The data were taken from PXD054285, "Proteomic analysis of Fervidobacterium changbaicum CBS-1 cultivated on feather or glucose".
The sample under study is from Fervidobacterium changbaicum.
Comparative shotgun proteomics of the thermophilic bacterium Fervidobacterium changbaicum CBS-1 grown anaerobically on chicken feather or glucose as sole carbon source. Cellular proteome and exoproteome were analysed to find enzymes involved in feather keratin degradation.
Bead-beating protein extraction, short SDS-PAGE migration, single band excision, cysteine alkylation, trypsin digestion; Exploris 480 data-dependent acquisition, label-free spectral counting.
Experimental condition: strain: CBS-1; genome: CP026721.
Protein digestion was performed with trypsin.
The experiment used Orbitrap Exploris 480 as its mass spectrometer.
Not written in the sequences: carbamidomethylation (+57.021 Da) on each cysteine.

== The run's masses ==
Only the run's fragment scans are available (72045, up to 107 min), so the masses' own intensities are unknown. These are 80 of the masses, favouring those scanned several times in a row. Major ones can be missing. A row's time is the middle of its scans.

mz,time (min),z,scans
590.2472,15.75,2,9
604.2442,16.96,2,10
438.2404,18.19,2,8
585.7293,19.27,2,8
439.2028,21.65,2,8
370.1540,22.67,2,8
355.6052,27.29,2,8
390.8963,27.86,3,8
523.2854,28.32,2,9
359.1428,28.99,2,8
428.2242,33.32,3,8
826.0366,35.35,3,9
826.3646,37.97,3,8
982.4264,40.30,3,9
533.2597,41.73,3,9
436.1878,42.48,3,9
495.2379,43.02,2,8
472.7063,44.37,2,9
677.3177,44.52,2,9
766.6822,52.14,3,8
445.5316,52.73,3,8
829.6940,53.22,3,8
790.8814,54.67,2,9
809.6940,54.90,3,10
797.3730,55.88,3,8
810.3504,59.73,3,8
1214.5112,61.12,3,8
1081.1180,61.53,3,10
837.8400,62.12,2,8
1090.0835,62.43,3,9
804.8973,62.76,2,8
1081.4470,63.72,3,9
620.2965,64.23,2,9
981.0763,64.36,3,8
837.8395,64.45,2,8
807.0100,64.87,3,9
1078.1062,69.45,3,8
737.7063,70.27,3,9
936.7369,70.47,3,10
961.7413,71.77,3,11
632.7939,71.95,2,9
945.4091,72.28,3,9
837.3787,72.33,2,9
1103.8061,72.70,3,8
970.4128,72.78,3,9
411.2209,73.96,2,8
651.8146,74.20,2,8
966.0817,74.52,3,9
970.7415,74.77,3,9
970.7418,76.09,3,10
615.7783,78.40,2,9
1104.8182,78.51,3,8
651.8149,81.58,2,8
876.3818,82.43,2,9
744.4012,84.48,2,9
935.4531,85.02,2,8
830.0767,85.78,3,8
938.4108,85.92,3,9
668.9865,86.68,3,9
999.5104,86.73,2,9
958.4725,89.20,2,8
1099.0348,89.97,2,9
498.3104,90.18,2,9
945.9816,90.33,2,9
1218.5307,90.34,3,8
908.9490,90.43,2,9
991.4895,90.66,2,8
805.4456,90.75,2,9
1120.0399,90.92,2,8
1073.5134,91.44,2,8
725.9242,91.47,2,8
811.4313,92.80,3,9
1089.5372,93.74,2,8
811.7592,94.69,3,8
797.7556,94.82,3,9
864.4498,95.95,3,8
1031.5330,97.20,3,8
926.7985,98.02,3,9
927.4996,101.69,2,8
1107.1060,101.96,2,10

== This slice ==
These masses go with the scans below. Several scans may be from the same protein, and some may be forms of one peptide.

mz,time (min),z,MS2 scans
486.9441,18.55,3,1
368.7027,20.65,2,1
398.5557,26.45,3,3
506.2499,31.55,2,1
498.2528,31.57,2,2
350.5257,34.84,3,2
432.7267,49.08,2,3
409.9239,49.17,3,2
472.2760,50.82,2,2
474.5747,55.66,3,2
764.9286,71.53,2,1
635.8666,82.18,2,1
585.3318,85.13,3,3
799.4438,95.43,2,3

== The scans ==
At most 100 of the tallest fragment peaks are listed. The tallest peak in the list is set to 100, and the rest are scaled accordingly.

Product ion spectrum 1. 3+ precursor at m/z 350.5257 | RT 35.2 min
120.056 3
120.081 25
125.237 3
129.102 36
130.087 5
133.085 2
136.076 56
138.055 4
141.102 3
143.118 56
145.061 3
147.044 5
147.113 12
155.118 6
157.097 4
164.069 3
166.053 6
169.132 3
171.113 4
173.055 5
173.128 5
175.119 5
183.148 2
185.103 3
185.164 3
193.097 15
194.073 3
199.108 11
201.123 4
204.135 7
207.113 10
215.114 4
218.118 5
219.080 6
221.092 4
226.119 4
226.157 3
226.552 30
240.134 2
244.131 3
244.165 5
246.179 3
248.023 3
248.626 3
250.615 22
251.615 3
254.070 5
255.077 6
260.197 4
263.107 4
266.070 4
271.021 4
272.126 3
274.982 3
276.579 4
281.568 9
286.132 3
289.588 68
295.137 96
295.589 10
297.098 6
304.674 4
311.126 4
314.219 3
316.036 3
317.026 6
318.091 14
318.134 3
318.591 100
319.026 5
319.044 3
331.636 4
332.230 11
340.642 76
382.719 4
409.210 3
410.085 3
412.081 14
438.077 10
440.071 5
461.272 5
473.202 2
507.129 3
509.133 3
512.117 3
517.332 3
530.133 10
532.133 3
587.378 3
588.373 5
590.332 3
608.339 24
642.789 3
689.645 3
Fragment ions: imm(F) 120.081 | y1-H2O 129.102 | y1-NH3 130.087 | a2 143.118 | y1 147.113 | b2 171.113 | y2 204.135 | y5++ 304.674 | y3-H2O 314.219 | y3 332.230 | y7++ 382.719 | y4 461.272 | y5-H2O 590.332 | y5 608.339
Hits:
- GLDGVFEKGK	confident

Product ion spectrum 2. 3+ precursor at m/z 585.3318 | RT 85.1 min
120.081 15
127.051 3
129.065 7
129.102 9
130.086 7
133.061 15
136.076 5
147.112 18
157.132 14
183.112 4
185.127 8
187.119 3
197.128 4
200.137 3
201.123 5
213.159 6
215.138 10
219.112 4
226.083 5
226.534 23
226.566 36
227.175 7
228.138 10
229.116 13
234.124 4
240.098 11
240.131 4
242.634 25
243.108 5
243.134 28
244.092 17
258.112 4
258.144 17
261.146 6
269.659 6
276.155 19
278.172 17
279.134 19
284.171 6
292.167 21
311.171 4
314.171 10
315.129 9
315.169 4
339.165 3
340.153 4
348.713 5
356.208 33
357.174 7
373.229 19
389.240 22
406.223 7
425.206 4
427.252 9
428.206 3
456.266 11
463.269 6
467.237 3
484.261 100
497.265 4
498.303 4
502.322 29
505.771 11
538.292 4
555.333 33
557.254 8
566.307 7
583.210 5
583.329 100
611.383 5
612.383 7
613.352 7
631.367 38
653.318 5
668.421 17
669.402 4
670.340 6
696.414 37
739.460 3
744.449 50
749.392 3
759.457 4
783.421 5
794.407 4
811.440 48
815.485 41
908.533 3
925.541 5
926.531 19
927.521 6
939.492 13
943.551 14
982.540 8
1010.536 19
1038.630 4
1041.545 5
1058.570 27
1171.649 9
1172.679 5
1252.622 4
Fragment ions: y1-H2O 129.102 | y1-NH3 130.086 | y1 147.112 | internal-AI-CO 157.132 | internal-AI 185.127 | internal-LD-CO 201.123 | internal-VL 213.159 | internal-IE-CO 215.138 | internal-LL 227.175 | internal-LD 229.116 | b4-NH3++ 234.124 | b4++ 242.634 | internal-IE 243.134 | internal-DQ 244.092 | y2-H2O 258.144 | y2 276.155 | b5++ 292.167 | internal-AIE 314.171 | internal-DQA 315.129 | b6++ 348.713 | y3 389.240 | b7++ 406.223 | internal-AIEL 427.252 | a4 456.266 | y8-H2O++ 463.269 | b4-NH3 467.237 | b4 484.261 | y4 502.322 | b9++ 505.771 | a5 555.333 | b5-NH3 566.307 | b5 583.329 | y5-H2O 613.352 | y5 631.367 | a6 668.421 | b6 696.414 | y6 744.449 | b7-NH3 794.407 | b7 811.440 | y7 815.485 | y8-H2O 925.541 | b8 939.492 | y8 943.551 | a9 982.540 | b9 1010.536 | y9-NH3 1041.545 | y9 1058.570 | y10 1171.649
Hits:
- RAQQVLDQAIELLEK	confident
Likely also present: EQVQNILSNIITIHK (3+), giving y2 284.171 | b3 357.174 | y4 498.303 | y5 611.383 | y9 1038.630

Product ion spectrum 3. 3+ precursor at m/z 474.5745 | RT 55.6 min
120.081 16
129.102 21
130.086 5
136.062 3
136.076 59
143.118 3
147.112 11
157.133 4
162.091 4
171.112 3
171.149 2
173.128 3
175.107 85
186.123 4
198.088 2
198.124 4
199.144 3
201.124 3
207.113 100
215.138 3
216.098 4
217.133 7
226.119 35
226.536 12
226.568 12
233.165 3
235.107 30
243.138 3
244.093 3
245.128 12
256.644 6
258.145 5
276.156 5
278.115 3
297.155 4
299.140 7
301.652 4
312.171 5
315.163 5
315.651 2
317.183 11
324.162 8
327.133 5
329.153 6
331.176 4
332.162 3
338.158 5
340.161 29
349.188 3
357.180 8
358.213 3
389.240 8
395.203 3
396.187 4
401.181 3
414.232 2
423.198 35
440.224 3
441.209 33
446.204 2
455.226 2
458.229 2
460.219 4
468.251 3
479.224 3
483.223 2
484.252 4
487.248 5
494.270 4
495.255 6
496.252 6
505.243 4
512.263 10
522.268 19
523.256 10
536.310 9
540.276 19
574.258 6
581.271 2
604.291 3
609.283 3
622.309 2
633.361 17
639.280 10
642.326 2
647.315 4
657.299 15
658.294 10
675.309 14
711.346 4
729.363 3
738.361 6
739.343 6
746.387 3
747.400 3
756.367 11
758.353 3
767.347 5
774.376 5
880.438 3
Fragment ions: imm(F) 120.081 | y1-H2O 129.102 | y1-NH3 130.086 | imm(Y) 136.076 | y1 147.112 | b2 186.123 | y2-H2O 258.145 | y2 276.156 | y5++ 317.183 | b5-H2O++ 329.153 | b3-H2O 331.176 | b3-NH3 332.162 | b5++ 338.158 | b3 349.188 | internal-PFI 358.213 | y3 389.240 | internal-KYY 455.226 | y4 536.310 | y5 633.361 | a5 647.315 | b5-H2O 657.299 | b5-NH3 658.294 | b5 675.309 | y6 747.400
Hits:
- GKYYYNPFIEK	confident

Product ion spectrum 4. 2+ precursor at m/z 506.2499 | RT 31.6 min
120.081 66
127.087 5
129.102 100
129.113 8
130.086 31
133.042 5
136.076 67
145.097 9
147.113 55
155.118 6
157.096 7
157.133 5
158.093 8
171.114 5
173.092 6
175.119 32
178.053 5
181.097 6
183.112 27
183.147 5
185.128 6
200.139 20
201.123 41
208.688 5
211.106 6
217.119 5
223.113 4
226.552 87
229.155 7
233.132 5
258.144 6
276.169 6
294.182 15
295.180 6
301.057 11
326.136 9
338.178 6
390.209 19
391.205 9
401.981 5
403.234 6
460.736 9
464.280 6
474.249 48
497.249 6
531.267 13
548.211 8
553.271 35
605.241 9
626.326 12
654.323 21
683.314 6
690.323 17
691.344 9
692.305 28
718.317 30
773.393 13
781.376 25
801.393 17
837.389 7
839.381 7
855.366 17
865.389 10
Fragment ions: imm(F) 120.081 | y1-H2O 129.102 | imm(R) 129.113 | y1-NH3 130.086 | y1 147.113 | y2-H2O 276.169 | y2 294.182 | y4 464.280 | precursor-CH4SO++ 474.249 | precursor-H2O++ 497.249 | b4 548.211 | b5 605.241 | b6-CH4SO 654.323 | a6 690.323 | b6 718.317 | b7-CH4SO 801.393 | a7 837.389 | b7 865.389
Hits:
- M[+15.9949]REDGLFK	probable

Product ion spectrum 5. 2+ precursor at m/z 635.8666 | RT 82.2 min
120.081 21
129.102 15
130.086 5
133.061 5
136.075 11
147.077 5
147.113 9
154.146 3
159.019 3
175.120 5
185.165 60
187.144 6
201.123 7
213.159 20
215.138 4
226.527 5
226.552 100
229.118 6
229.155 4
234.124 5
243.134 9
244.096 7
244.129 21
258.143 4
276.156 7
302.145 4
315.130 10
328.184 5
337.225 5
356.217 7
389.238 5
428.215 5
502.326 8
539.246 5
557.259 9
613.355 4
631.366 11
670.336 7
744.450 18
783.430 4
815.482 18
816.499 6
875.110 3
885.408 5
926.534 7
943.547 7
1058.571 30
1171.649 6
Relative to scan 2, the neutral mass is about 483.25 Da lighter. The peaks in common include scan 2's y3, y4, y5, y6, y7, y8, y9 and y10. Shifted by that mass: scan 2's b6 to 213.159 (b2 here), b7 to 328.184 (b3 here).
Fragment ions: y1-H2O 129.102 | y1-NH3 130.086 | y1 147.113 | a2 185.165 | internal-LD-CO 201.123 | b2 213.159 | internal-IE-CO 215.138 | internal-LD 229.118 | internal-IE 243.134 | y2-H2O 258.143 | y2 276.156 | internal-DQA 315.130 | b3 328.184 | internal-IEL 356.217 | y3 389.238 | internal-LDQA 428.215 | y4 502.326 | y5-H2O 613.355 | y5 631.366 | y6 744.450 | y7 815.482 | y8-NH3 926.534 | y8 943.547 | y9 1058.571 | y10 1171.649
Hits:
- VLDQAIELLEK	confident

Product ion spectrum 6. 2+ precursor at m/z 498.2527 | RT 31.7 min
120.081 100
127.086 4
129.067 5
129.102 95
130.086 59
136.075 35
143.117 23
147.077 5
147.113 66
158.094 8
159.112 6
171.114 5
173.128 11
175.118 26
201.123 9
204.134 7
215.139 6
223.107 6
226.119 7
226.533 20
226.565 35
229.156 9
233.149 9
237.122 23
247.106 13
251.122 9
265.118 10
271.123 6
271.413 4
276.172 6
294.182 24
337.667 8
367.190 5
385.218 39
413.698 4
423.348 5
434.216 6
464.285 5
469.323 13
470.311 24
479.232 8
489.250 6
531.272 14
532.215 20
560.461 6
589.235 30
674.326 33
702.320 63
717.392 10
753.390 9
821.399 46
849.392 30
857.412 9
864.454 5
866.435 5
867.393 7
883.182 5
Against scan 4, the neutral mass is about 15.99 Da lighter. Shared peaks include that scan's y1, y2 and y4. Moved by the same mass: that scan's b4 to 532.215, b5 to 589.235, b6 to 702.320, b7 to 849.392.
Fragment ions: imm(F) 120.081 | y1-H2O 129.102 | y1-NH3 130.086 | y1 147.113 | b2-NH3 271.123 | y2-H2O 276.172 | y2 294.182 | y4 464.285 | precursor-H2O++ 489.250 | b4 532.215 | b5 589.235 | a6 674.326 | b6 702.320 | a7 821.399 | b7 849.392 | y7 864.454
Hits:
- MREDGLFK	confident

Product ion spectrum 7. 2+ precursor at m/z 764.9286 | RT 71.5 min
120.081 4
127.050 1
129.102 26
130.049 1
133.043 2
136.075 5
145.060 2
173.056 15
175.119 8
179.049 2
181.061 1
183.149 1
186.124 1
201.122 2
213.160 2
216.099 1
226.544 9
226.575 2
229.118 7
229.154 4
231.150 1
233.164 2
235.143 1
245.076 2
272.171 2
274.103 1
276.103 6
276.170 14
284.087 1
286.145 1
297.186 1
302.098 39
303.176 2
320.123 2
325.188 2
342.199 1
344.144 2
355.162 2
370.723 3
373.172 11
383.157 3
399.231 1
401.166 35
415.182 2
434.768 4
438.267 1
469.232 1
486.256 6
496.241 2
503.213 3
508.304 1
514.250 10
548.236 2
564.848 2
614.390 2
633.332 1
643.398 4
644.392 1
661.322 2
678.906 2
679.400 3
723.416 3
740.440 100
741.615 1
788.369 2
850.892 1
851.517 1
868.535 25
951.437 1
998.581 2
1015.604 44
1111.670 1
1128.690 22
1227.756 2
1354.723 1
Fragment ions: imm(F) 120.081 | a2 145.060 | b2 173.056 | y1 175.119 | internal-EV-CO 201.122 | internal-VI 213.160 | internal-EV 229.118 | internal-DE 245.076 | a3 274.103 | internal-FK 276.170 | b3-H2O 284.087 | b3 302.098 | y2 303.176 | internal-PGGI 325.188 | internal-EVI 342.199 | internal-DEV 344.144 | y7++ 370.723 | a4 373.172 | b4-H2O 383.157 | y3-NH3 399.231 | b4 401.166 | y8++ 434.768 | internal-PGGII 438.267 | a5 486.256 | b5-H2O 496.241 | y9++ 508.304 | b5 514.250 | y10++ 564.848 | b6 661.322 | y12++ 678.906 | y7-NH3 723.416 | y7 740.440 | y8-NH3 851.517 | y8 868.535 | y9-NH3 998.581 | y9 1015.604 | y10-NH3 1111.670 | y10 1128.690 | y11 1227.756 | b13 1354.723
Hits:
- GDEVIFKPGGIIQR	confident

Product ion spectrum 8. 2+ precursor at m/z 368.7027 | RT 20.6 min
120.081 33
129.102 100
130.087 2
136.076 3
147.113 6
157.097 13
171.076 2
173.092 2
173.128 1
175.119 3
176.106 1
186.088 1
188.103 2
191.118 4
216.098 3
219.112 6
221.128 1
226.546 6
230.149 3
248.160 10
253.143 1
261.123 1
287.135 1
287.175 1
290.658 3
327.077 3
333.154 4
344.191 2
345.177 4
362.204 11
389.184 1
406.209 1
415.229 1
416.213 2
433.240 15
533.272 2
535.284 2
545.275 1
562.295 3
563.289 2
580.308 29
Fragment ions: imm(F) 120.081 | a2 129.102 | y1-NH3 130.087 | y1 147.113 | b2 157.097 | internal-AN 186.088 | internal-NT-CO 188.103 | internal-FA-CO 191.118 | internal-NT 216.098 | internal-FA 219.112 | y2-H2O 230.149 | y2 248.160 | internal-ANT 287.135 | y5++ 290.658 | internal-FAN 333.154 | y3-H2O 344.191 | y3-NH3 345.177 | y3 362.204 | y4-H2O 415.229 | y4-NH3 416.213 | y4 433.240 | y5-H2O 562.295 | y5 580.308
Hits:
- GVFANTK	confident

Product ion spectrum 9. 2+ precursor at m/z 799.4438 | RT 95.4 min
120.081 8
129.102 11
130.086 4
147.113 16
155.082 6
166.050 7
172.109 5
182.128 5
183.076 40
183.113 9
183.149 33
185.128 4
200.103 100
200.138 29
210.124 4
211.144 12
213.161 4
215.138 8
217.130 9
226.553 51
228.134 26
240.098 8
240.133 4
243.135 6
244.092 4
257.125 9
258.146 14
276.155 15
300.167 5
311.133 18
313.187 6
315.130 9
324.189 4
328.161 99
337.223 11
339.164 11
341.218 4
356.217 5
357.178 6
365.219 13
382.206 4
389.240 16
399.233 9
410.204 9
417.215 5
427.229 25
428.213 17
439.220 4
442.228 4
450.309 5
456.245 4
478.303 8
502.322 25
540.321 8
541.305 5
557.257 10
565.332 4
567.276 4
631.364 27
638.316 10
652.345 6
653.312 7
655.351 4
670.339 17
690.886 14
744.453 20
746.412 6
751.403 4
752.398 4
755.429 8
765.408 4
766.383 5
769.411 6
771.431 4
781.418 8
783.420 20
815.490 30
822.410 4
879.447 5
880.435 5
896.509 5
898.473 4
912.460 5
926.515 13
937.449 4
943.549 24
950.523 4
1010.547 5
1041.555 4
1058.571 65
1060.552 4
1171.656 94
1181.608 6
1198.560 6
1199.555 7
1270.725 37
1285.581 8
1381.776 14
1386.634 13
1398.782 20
Compared with scan 2, this peptide measures about 156.10 Da lighter. Recurring here: that scan's y3, y4, y5, y6, y7, y8, y9 and y10. Moved by the same mass: scan 2's b4 to 328.161 (b3 here), b5 to 427.229 (b4 here), b6 to 540.321 (b5 here), b7 to 655.351 (b6 here).
Fragment ions: y1-H2O 129.102 | y1-NH3 130.086 | y1 147.113 | a2 172.109 | b2-NH3 183.076 | internal-AI 185.128 | b2 200.103 | internal-QV-CO 200.138 | internal-VL 213.161 | internal-IE-CO 215.138 | internal-QV 228.134 | internal-IE 243.135 | internal-DQ 244.092 | internal-QQ 257.125 | y2-H2O 258.146 | y2 276.155 | a3 300.167 | b3-NH3 311.133 | internal-QAI 313.187 | internal-DQA 315.130 | b3 328.161 | internal-QVL 341.218 | internal-IEL 356.217 | internal-LDQ 357.178 | y3 389.240 | a4 399.233 | b4-NH3 410.204 | b4 427.229 | internal-LDQA 428.213 | internal-QAIE 442.228 | internal-QVLD 456.245 | y4 502.322 | b5 540.321 | y5 631.364 | b6-NH3 638.316 | b6 655.351 | y12-H2O++ 690.886 | y6 744.453 | b7-NH3 766.383 | y7 815.490 | y8-NH3 926.515 | y8 943.549 | y9-NH3 1041.555 | y9 1058.571 | y10 1171.656 | y11 1270.725 | y12-NH3 1381.776 | y12 1398.782
Hits:
- AQQVLDQAIELLEK	confident

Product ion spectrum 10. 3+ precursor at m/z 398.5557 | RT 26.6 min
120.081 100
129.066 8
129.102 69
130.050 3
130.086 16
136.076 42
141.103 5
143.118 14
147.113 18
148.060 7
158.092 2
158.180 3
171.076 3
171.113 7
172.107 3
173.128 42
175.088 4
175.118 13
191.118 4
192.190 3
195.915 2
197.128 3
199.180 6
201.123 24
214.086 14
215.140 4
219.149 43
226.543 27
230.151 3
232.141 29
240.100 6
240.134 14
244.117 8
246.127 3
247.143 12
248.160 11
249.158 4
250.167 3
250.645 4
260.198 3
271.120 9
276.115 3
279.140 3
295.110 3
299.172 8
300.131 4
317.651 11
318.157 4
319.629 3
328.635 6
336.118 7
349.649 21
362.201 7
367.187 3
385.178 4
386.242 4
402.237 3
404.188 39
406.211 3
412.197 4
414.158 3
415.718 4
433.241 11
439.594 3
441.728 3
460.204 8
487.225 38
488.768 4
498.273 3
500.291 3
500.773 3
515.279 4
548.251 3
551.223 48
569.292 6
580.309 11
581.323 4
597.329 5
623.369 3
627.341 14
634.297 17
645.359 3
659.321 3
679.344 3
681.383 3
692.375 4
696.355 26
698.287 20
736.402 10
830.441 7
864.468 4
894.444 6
Against scan 8, the neutral mass is about 457.25 Da heavier. Recurring here: that scan's y1, y2, y3, y4 and y5.
Fragment ions: imm(F) 120.081 | y1-H2O 129.102 | y1-NH3 130.086 | y1 147.113 | a2 173.128 | b2 201.123 | y2-H2O 230.151 | y2 248.160 | y3 362.201 | y4 433.241 | b5 515.279 | y5 580.309 | b6-NH3 597.329 | y7 736.402
Hits:
- SLEKGVFANTK	confident

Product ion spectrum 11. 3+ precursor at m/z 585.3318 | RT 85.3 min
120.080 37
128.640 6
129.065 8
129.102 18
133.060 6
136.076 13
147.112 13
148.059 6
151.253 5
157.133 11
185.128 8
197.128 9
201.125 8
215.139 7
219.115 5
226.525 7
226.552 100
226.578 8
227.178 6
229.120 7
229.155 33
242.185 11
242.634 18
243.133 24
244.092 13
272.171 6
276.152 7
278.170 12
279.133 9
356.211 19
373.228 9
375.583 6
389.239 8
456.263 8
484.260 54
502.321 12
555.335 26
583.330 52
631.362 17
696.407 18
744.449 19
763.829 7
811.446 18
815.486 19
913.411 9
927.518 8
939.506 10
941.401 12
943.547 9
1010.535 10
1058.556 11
Same precursor as scan 2 and at about the same time. Recurring here: scan 2's y2, y3, y4, y5, y6, y7, y8 and y9.
Fragment ions: y1-H2O 129.102 | y1 147.112 | internal-AI-CO 157.133 | internal-AI 185.128 | internal-LD-CO 201.125 | internal-IE-CO 215.139 | internal-LD 229.120 | b4++ 242.634 | internal-IE 243.133 | internal-DQ 244.092 | y2 276.152 | b3 356.211 | y3 389.239 | a4 456.263 | b4 484.260 | y4 502.321 | a5 555.335 | b5 583.330 | y5 631.362 | b6 696.407 | y6 744.449 | b7 811.446 | y7 815.486 | b8 939.506 | y8 943.547 | b9 1010.535 | y9 1058.556
Hits:
- RAQQVLDQAIELLEK	confident

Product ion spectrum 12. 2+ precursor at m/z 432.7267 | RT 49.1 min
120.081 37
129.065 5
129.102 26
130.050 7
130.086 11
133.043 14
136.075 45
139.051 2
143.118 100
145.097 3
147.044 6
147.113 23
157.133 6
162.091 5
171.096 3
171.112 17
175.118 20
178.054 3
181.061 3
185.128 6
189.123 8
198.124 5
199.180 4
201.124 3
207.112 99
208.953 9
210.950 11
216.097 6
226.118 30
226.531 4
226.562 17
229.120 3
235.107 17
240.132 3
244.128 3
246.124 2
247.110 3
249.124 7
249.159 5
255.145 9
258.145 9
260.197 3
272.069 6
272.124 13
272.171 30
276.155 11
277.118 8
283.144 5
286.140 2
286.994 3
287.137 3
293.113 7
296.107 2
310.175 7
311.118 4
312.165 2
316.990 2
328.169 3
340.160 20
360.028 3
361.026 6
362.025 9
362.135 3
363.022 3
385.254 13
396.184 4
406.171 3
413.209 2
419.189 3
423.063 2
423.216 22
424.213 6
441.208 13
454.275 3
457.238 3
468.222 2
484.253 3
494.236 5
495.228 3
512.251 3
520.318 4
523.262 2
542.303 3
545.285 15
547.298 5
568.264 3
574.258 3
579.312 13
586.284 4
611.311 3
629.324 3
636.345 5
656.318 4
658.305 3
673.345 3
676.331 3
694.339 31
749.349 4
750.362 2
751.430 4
Relative to scan 1, the neutral mass is about 185.12 Da lighter. Shared peaks include that scan's b2 and y1. Shifted by that mass: scan 1's y4 to 276.155 (y2 here).
Fragment ions: imm(F) 120.081 | y1-H2O 129.102 | y1-NH3 130.086 | a2 143.118 | y1 147.113 | b2 171.112 | a3 258.145 | internal-DGV 272.124 | y2 276.155 | b3 286.140 | internal-DGVF 419.189 | precursor-NH3++ 424.213 | y5 579.312 | y6-H2O 676.331 | y6 694.339
Hits:
- GLDGVFEK	probable

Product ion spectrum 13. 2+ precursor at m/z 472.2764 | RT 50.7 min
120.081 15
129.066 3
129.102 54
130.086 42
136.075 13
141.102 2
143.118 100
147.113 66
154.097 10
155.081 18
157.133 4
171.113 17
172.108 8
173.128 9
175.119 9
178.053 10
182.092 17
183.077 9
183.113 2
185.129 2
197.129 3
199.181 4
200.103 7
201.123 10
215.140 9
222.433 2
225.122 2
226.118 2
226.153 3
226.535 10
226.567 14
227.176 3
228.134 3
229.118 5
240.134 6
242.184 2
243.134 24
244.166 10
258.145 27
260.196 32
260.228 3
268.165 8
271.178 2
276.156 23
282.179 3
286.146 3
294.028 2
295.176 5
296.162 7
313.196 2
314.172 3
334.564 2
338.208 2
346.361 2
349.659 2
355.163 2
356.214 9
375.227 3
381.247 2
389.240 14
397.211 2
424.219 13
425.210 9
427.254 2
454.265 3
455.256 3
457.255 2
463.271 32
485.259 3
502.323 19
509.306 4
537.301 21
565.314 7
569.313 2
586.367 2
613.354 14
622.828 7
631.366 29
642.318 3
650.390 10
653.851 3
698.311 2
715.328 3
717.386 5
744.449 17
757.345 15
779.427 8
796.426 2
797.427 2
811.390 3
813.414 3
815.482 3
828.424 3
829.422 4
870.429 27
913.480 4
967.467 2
Against scan 5, this peptide measures about 327.18 Da lighter. Recurring here: scan 5's y1, y2, y3, y4, y5, y6 and y7.
Fragment ions: y1-H2O 129.102 | y1-NH3 130.086 | y1 147.113 | internal-AI-CO 157.133 | a2 172.108 | b2-H2O 182.092 | b2-NH3 183.077 | internal-AI 185.129 | internal-LL-CO 199.181 | b2 200.103 | internal-IE-CO 215.140 | internal-IE-H2O 225.122 | internal-LL 227.176 | internal-IE 243.134 | y2-H2O 258.145 | y2 276.156 | b3-H2O 295.176 | b3-NH3 296.162 | internal-AIE 314.172 | y3 389.240 | b4-H2O 424.219 | internal-AIEL 427.254 | precursor-H2O++ 463.271 | internal-ELLE 485.259 | y4 502.323 | b5-H2O 537.301 | y5-H2O 613.354 | y5 631.366 | b6-H2O 650.390 | y6 744.449 | b7-H2O 779.427 | y7 815.482
Hits:
- QAIELLEK	confident

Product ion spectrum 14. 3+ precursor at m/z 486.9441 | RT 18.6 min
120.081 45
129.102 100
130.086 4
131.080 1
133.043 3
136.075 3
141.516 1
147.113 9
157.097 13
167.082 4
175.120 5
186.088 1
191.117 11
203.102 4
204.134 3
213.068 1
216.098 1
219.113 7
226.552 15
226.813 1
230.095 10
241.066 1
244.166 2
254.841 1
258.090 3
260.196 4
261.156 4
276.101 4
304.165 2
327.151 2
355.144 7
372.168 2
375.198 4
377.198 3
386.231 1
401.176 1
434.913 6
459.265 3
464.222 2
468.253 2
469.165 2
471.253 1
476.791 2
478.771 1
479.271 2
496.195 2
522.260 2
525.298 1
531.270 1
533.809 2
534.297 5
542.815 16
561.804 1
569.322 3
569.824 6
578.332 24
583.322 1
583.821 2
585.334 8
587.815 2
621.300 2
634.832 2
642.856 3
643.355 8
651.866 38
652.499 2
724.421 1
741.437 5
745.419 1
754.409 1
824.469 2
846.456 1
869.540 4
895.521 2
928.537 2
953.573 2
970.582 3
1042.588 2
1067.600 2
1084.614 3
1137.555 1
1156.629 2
Relative to scan 8, the neutral mass is about 722.42 Da heavier. The peaks in common include that scan's b2 and y1. Shifted by that mass, divided by the ion's charge: scan 8's y2 to 970.582 (y9 here), y5++ to 651.866 (y12++ here).
Fragment ions: imm(F) 120.081 | a2 129.102 | y1-NH3 130.086 | y3++ 131.080 | y1 147.113 | b2 157.097 | internal-AN 186.088 | internal-FA-CO 191.117 | y2 204.134 | internal-NT 216.098 | internal-FA 219.113 | y3 261.156 | b3 304.165 | b4 375.198 | y12+++ 434.913 | y5-NH3 471.253 | y9-H2O++ 476.791 | b10-H2O++ 533.809 | b10-NH3++ 534.297 | b10++ 542.815 | y11-H2O++ 569.322 | y11-NH3++ 569.824 | y11++ 578.332 | y6 585.334 | y12-H2O++ 642.856 | y12-NH3++ 643.355 | y12++ 651.866 | y7-NH3 724.421 | y7 741.437 | y8 869.540 | y9 970.582 | b10-NH3 1067.600 | b10 1084.614
Hits:
- GVFANTKRPINGGK	confident

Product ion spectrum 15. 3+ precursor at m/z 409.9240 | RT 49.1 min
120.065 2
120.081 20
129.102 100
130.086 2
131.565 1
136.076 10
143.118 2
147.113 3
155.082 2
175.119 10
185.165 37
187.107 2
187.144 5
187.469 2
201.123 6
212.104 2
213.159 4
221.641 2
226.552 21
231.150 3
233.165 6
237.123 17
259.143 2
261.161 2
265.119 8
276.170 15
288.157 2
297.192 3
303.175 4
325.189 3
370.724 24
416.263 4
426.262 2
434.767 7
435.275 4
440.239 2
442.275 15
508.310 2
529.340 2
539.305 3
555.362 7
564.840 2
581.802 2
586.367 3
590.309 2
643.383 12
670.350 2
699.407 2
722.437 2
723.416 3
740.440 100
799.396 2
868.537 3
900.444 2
Against scan 7, the neutral mass is about 301.09 Da lighter. The peaks in common include that scan's y1, y2, y7, y7++, y8, y8++, y9++ and y10++. Moved by the same mass: that scan's b5 to 213.159 (b2 here).
Fragment ions: imm(F) 120.081 | internal-PG 155.082 | y1 175.119 | a2 185.165 | internal-PGG 212.104 | b2 213.159 | internal-IF-CO 233.165 | internal-IF 261.161 | internal-FK 276.170 | y2 303.175 | y7++ 370.724 | y3 416.263 | y8-NH3++ 426.262 | y8++ 434.767 | y9++ 508.310 | y4 529.340 | y10++ 564.840 | y5 586.367 | y6 643.383 | b7 699.407 | y7-NH3 723.416 | y7 740.440 | y8 868.537
Hits:
- VIFKPGGIIQR	confident

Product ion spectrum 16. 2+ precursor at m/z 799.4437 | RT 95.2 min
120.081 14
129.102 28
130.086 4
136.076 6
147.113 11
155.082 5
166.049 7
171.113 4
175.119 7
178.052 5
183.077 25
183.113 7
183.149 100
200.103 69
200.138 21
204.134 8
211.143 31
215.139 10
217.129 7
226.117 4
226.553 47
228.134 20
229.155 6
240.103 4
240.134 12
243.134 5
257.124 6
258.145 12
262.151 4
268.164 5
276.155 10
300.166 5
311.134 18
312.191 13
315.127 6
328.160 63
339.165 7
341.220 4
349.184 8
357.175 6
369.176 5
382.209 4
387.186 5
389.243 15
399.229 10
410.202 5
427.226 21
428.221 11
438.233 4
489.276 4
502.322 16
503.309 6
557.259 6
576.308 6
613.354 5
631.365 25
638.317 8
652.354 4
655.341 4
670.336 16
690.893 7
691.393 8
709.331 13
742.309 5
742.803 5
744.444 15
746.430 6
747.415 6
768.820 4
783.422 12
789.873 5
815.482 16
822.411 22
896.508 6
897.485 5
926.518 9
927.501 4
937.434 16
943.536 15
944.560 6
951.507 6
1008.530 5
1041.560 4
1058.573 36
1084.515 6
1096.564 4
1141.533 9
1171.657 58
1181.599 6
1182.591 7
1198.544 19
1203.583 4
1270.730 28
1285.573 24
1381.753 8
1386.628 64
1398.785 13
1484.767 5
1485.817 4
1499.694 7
The same precursor as scan 9 and at about the same time. Recurring here: that scan's y5, y6, y7, y8, y9, y10, y11 and y12.
Fragment ions: y1-H2O 129.102 | y1-NH3 130.086 | y1 147.113 | b2-NH3 183.077 | b2 200.103 | internal-QV-CO 200.138 | internal-IE-CO 215.139 | internal-QV 228.134 | internal-IE 243.134 | internal-QQ 257.124 | y2-H2O 258.145 | y2 276.155 | a3 300.166 | b3-NH3 311.134 | internal-DQA 315.127 | b3 328.160 | internal-QVL 341.220 | internal-LDQ 357.175 | y3 389.243 | b4-NH3 410.202 | b4 427.226 | y4 502.322 | y5-H2O 613.354 | y5 631.365 | b6-NH3 638.317 | b6 655.341 | y12-H2O++ 690.893 | y12-H2O++ 13C 691.393 | y6 744.444 | y7 815.482 | y8-NH3 926.518 | y8 943.536 | y9 1058.573 | b10 1096.564 | y10 1171.657 | y11 1270.730 | y12-NH3 1381.753 | y12 1398.785
Hits:
- AQQVLDQAIELLEK	confident

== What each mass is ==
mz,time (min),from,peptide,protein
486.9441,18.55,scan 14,GVFANTKRPINGGK,"D-lysine 5,6-aminomutase subunit alpha (A0ABX5QUD7)"
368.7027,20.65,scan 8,GVFANTK,"D-lysine 5,6-aminomutase subunit alpha (A0ABX5QUD7)"
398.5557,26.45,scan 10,SLEKGVFANTK,"D-lysine 5,6-aminomutase subunit alpha (A0ABX5QUD7)"
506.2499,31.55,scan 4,M[+15.9949]REDGLFK,"D-lysine 5,6-aminomutase subunit alpha (A0ABX5QUD7)"
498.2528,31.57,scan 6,MREDGLFK,"D-lysine 5,6-aminomutase subunit alpha (A0ABX5QUD7)"
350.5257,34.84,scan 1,GLDGVFEKGK,"D-lysine 5,6-aminomutase subunit alpha (A0ABX5QUD7)"
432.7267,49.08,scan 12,GLDGVFEK,"D-lysine 5,6-aminomutase subunit alpha (A0ABX5QUD7)"
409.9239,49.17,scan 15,VIFKPGGIIQR,"D-lysine 5,6-aminomutase subunit alpha (A0ABX5QUD7)"
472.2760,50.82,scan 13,QAIELLEK,"D-lysine 5,6-aminomutase subunit alpha (A0ABX5QUD7)"
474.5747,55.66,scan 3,GKYYYNPFIEK,"D-lysine 5,6-aminomutase subunit alpha (A0ABX5QUD7)"
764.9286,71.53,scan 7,GDEVIFKPGGIIQR,"D-lysine 5,6-aminomutase subunit alpha (A0ABX5QUD7)"
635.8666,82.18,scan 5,VLDQAIELLEK,"D-lysine 5,6-aminomutase subunit alpha (A0ABX5QUD7)"
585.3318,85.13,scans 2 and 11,RAQQVLDQAIELLEK,"D-lysine 5,6-aminomutase subunit alpha (A0ABX5QUD7)"
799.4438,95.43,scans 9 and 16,AQQVLDQAIELLEK,"D-lysine 5,6-aminomutase subunit alpha (A0ABX5QUD7)"

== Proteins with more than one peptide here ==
- Scans 1, 2, 3, 4, 5, 6, 7, 8, 9, 10, 11, 12, 13, 14, 15 and 16: 13 peptides of D-lysine 5,6-aminomutase subunit alpha (CBS1_00010, A0ABX5QUD7). These scans cover residues 442-515 of its 522 residues.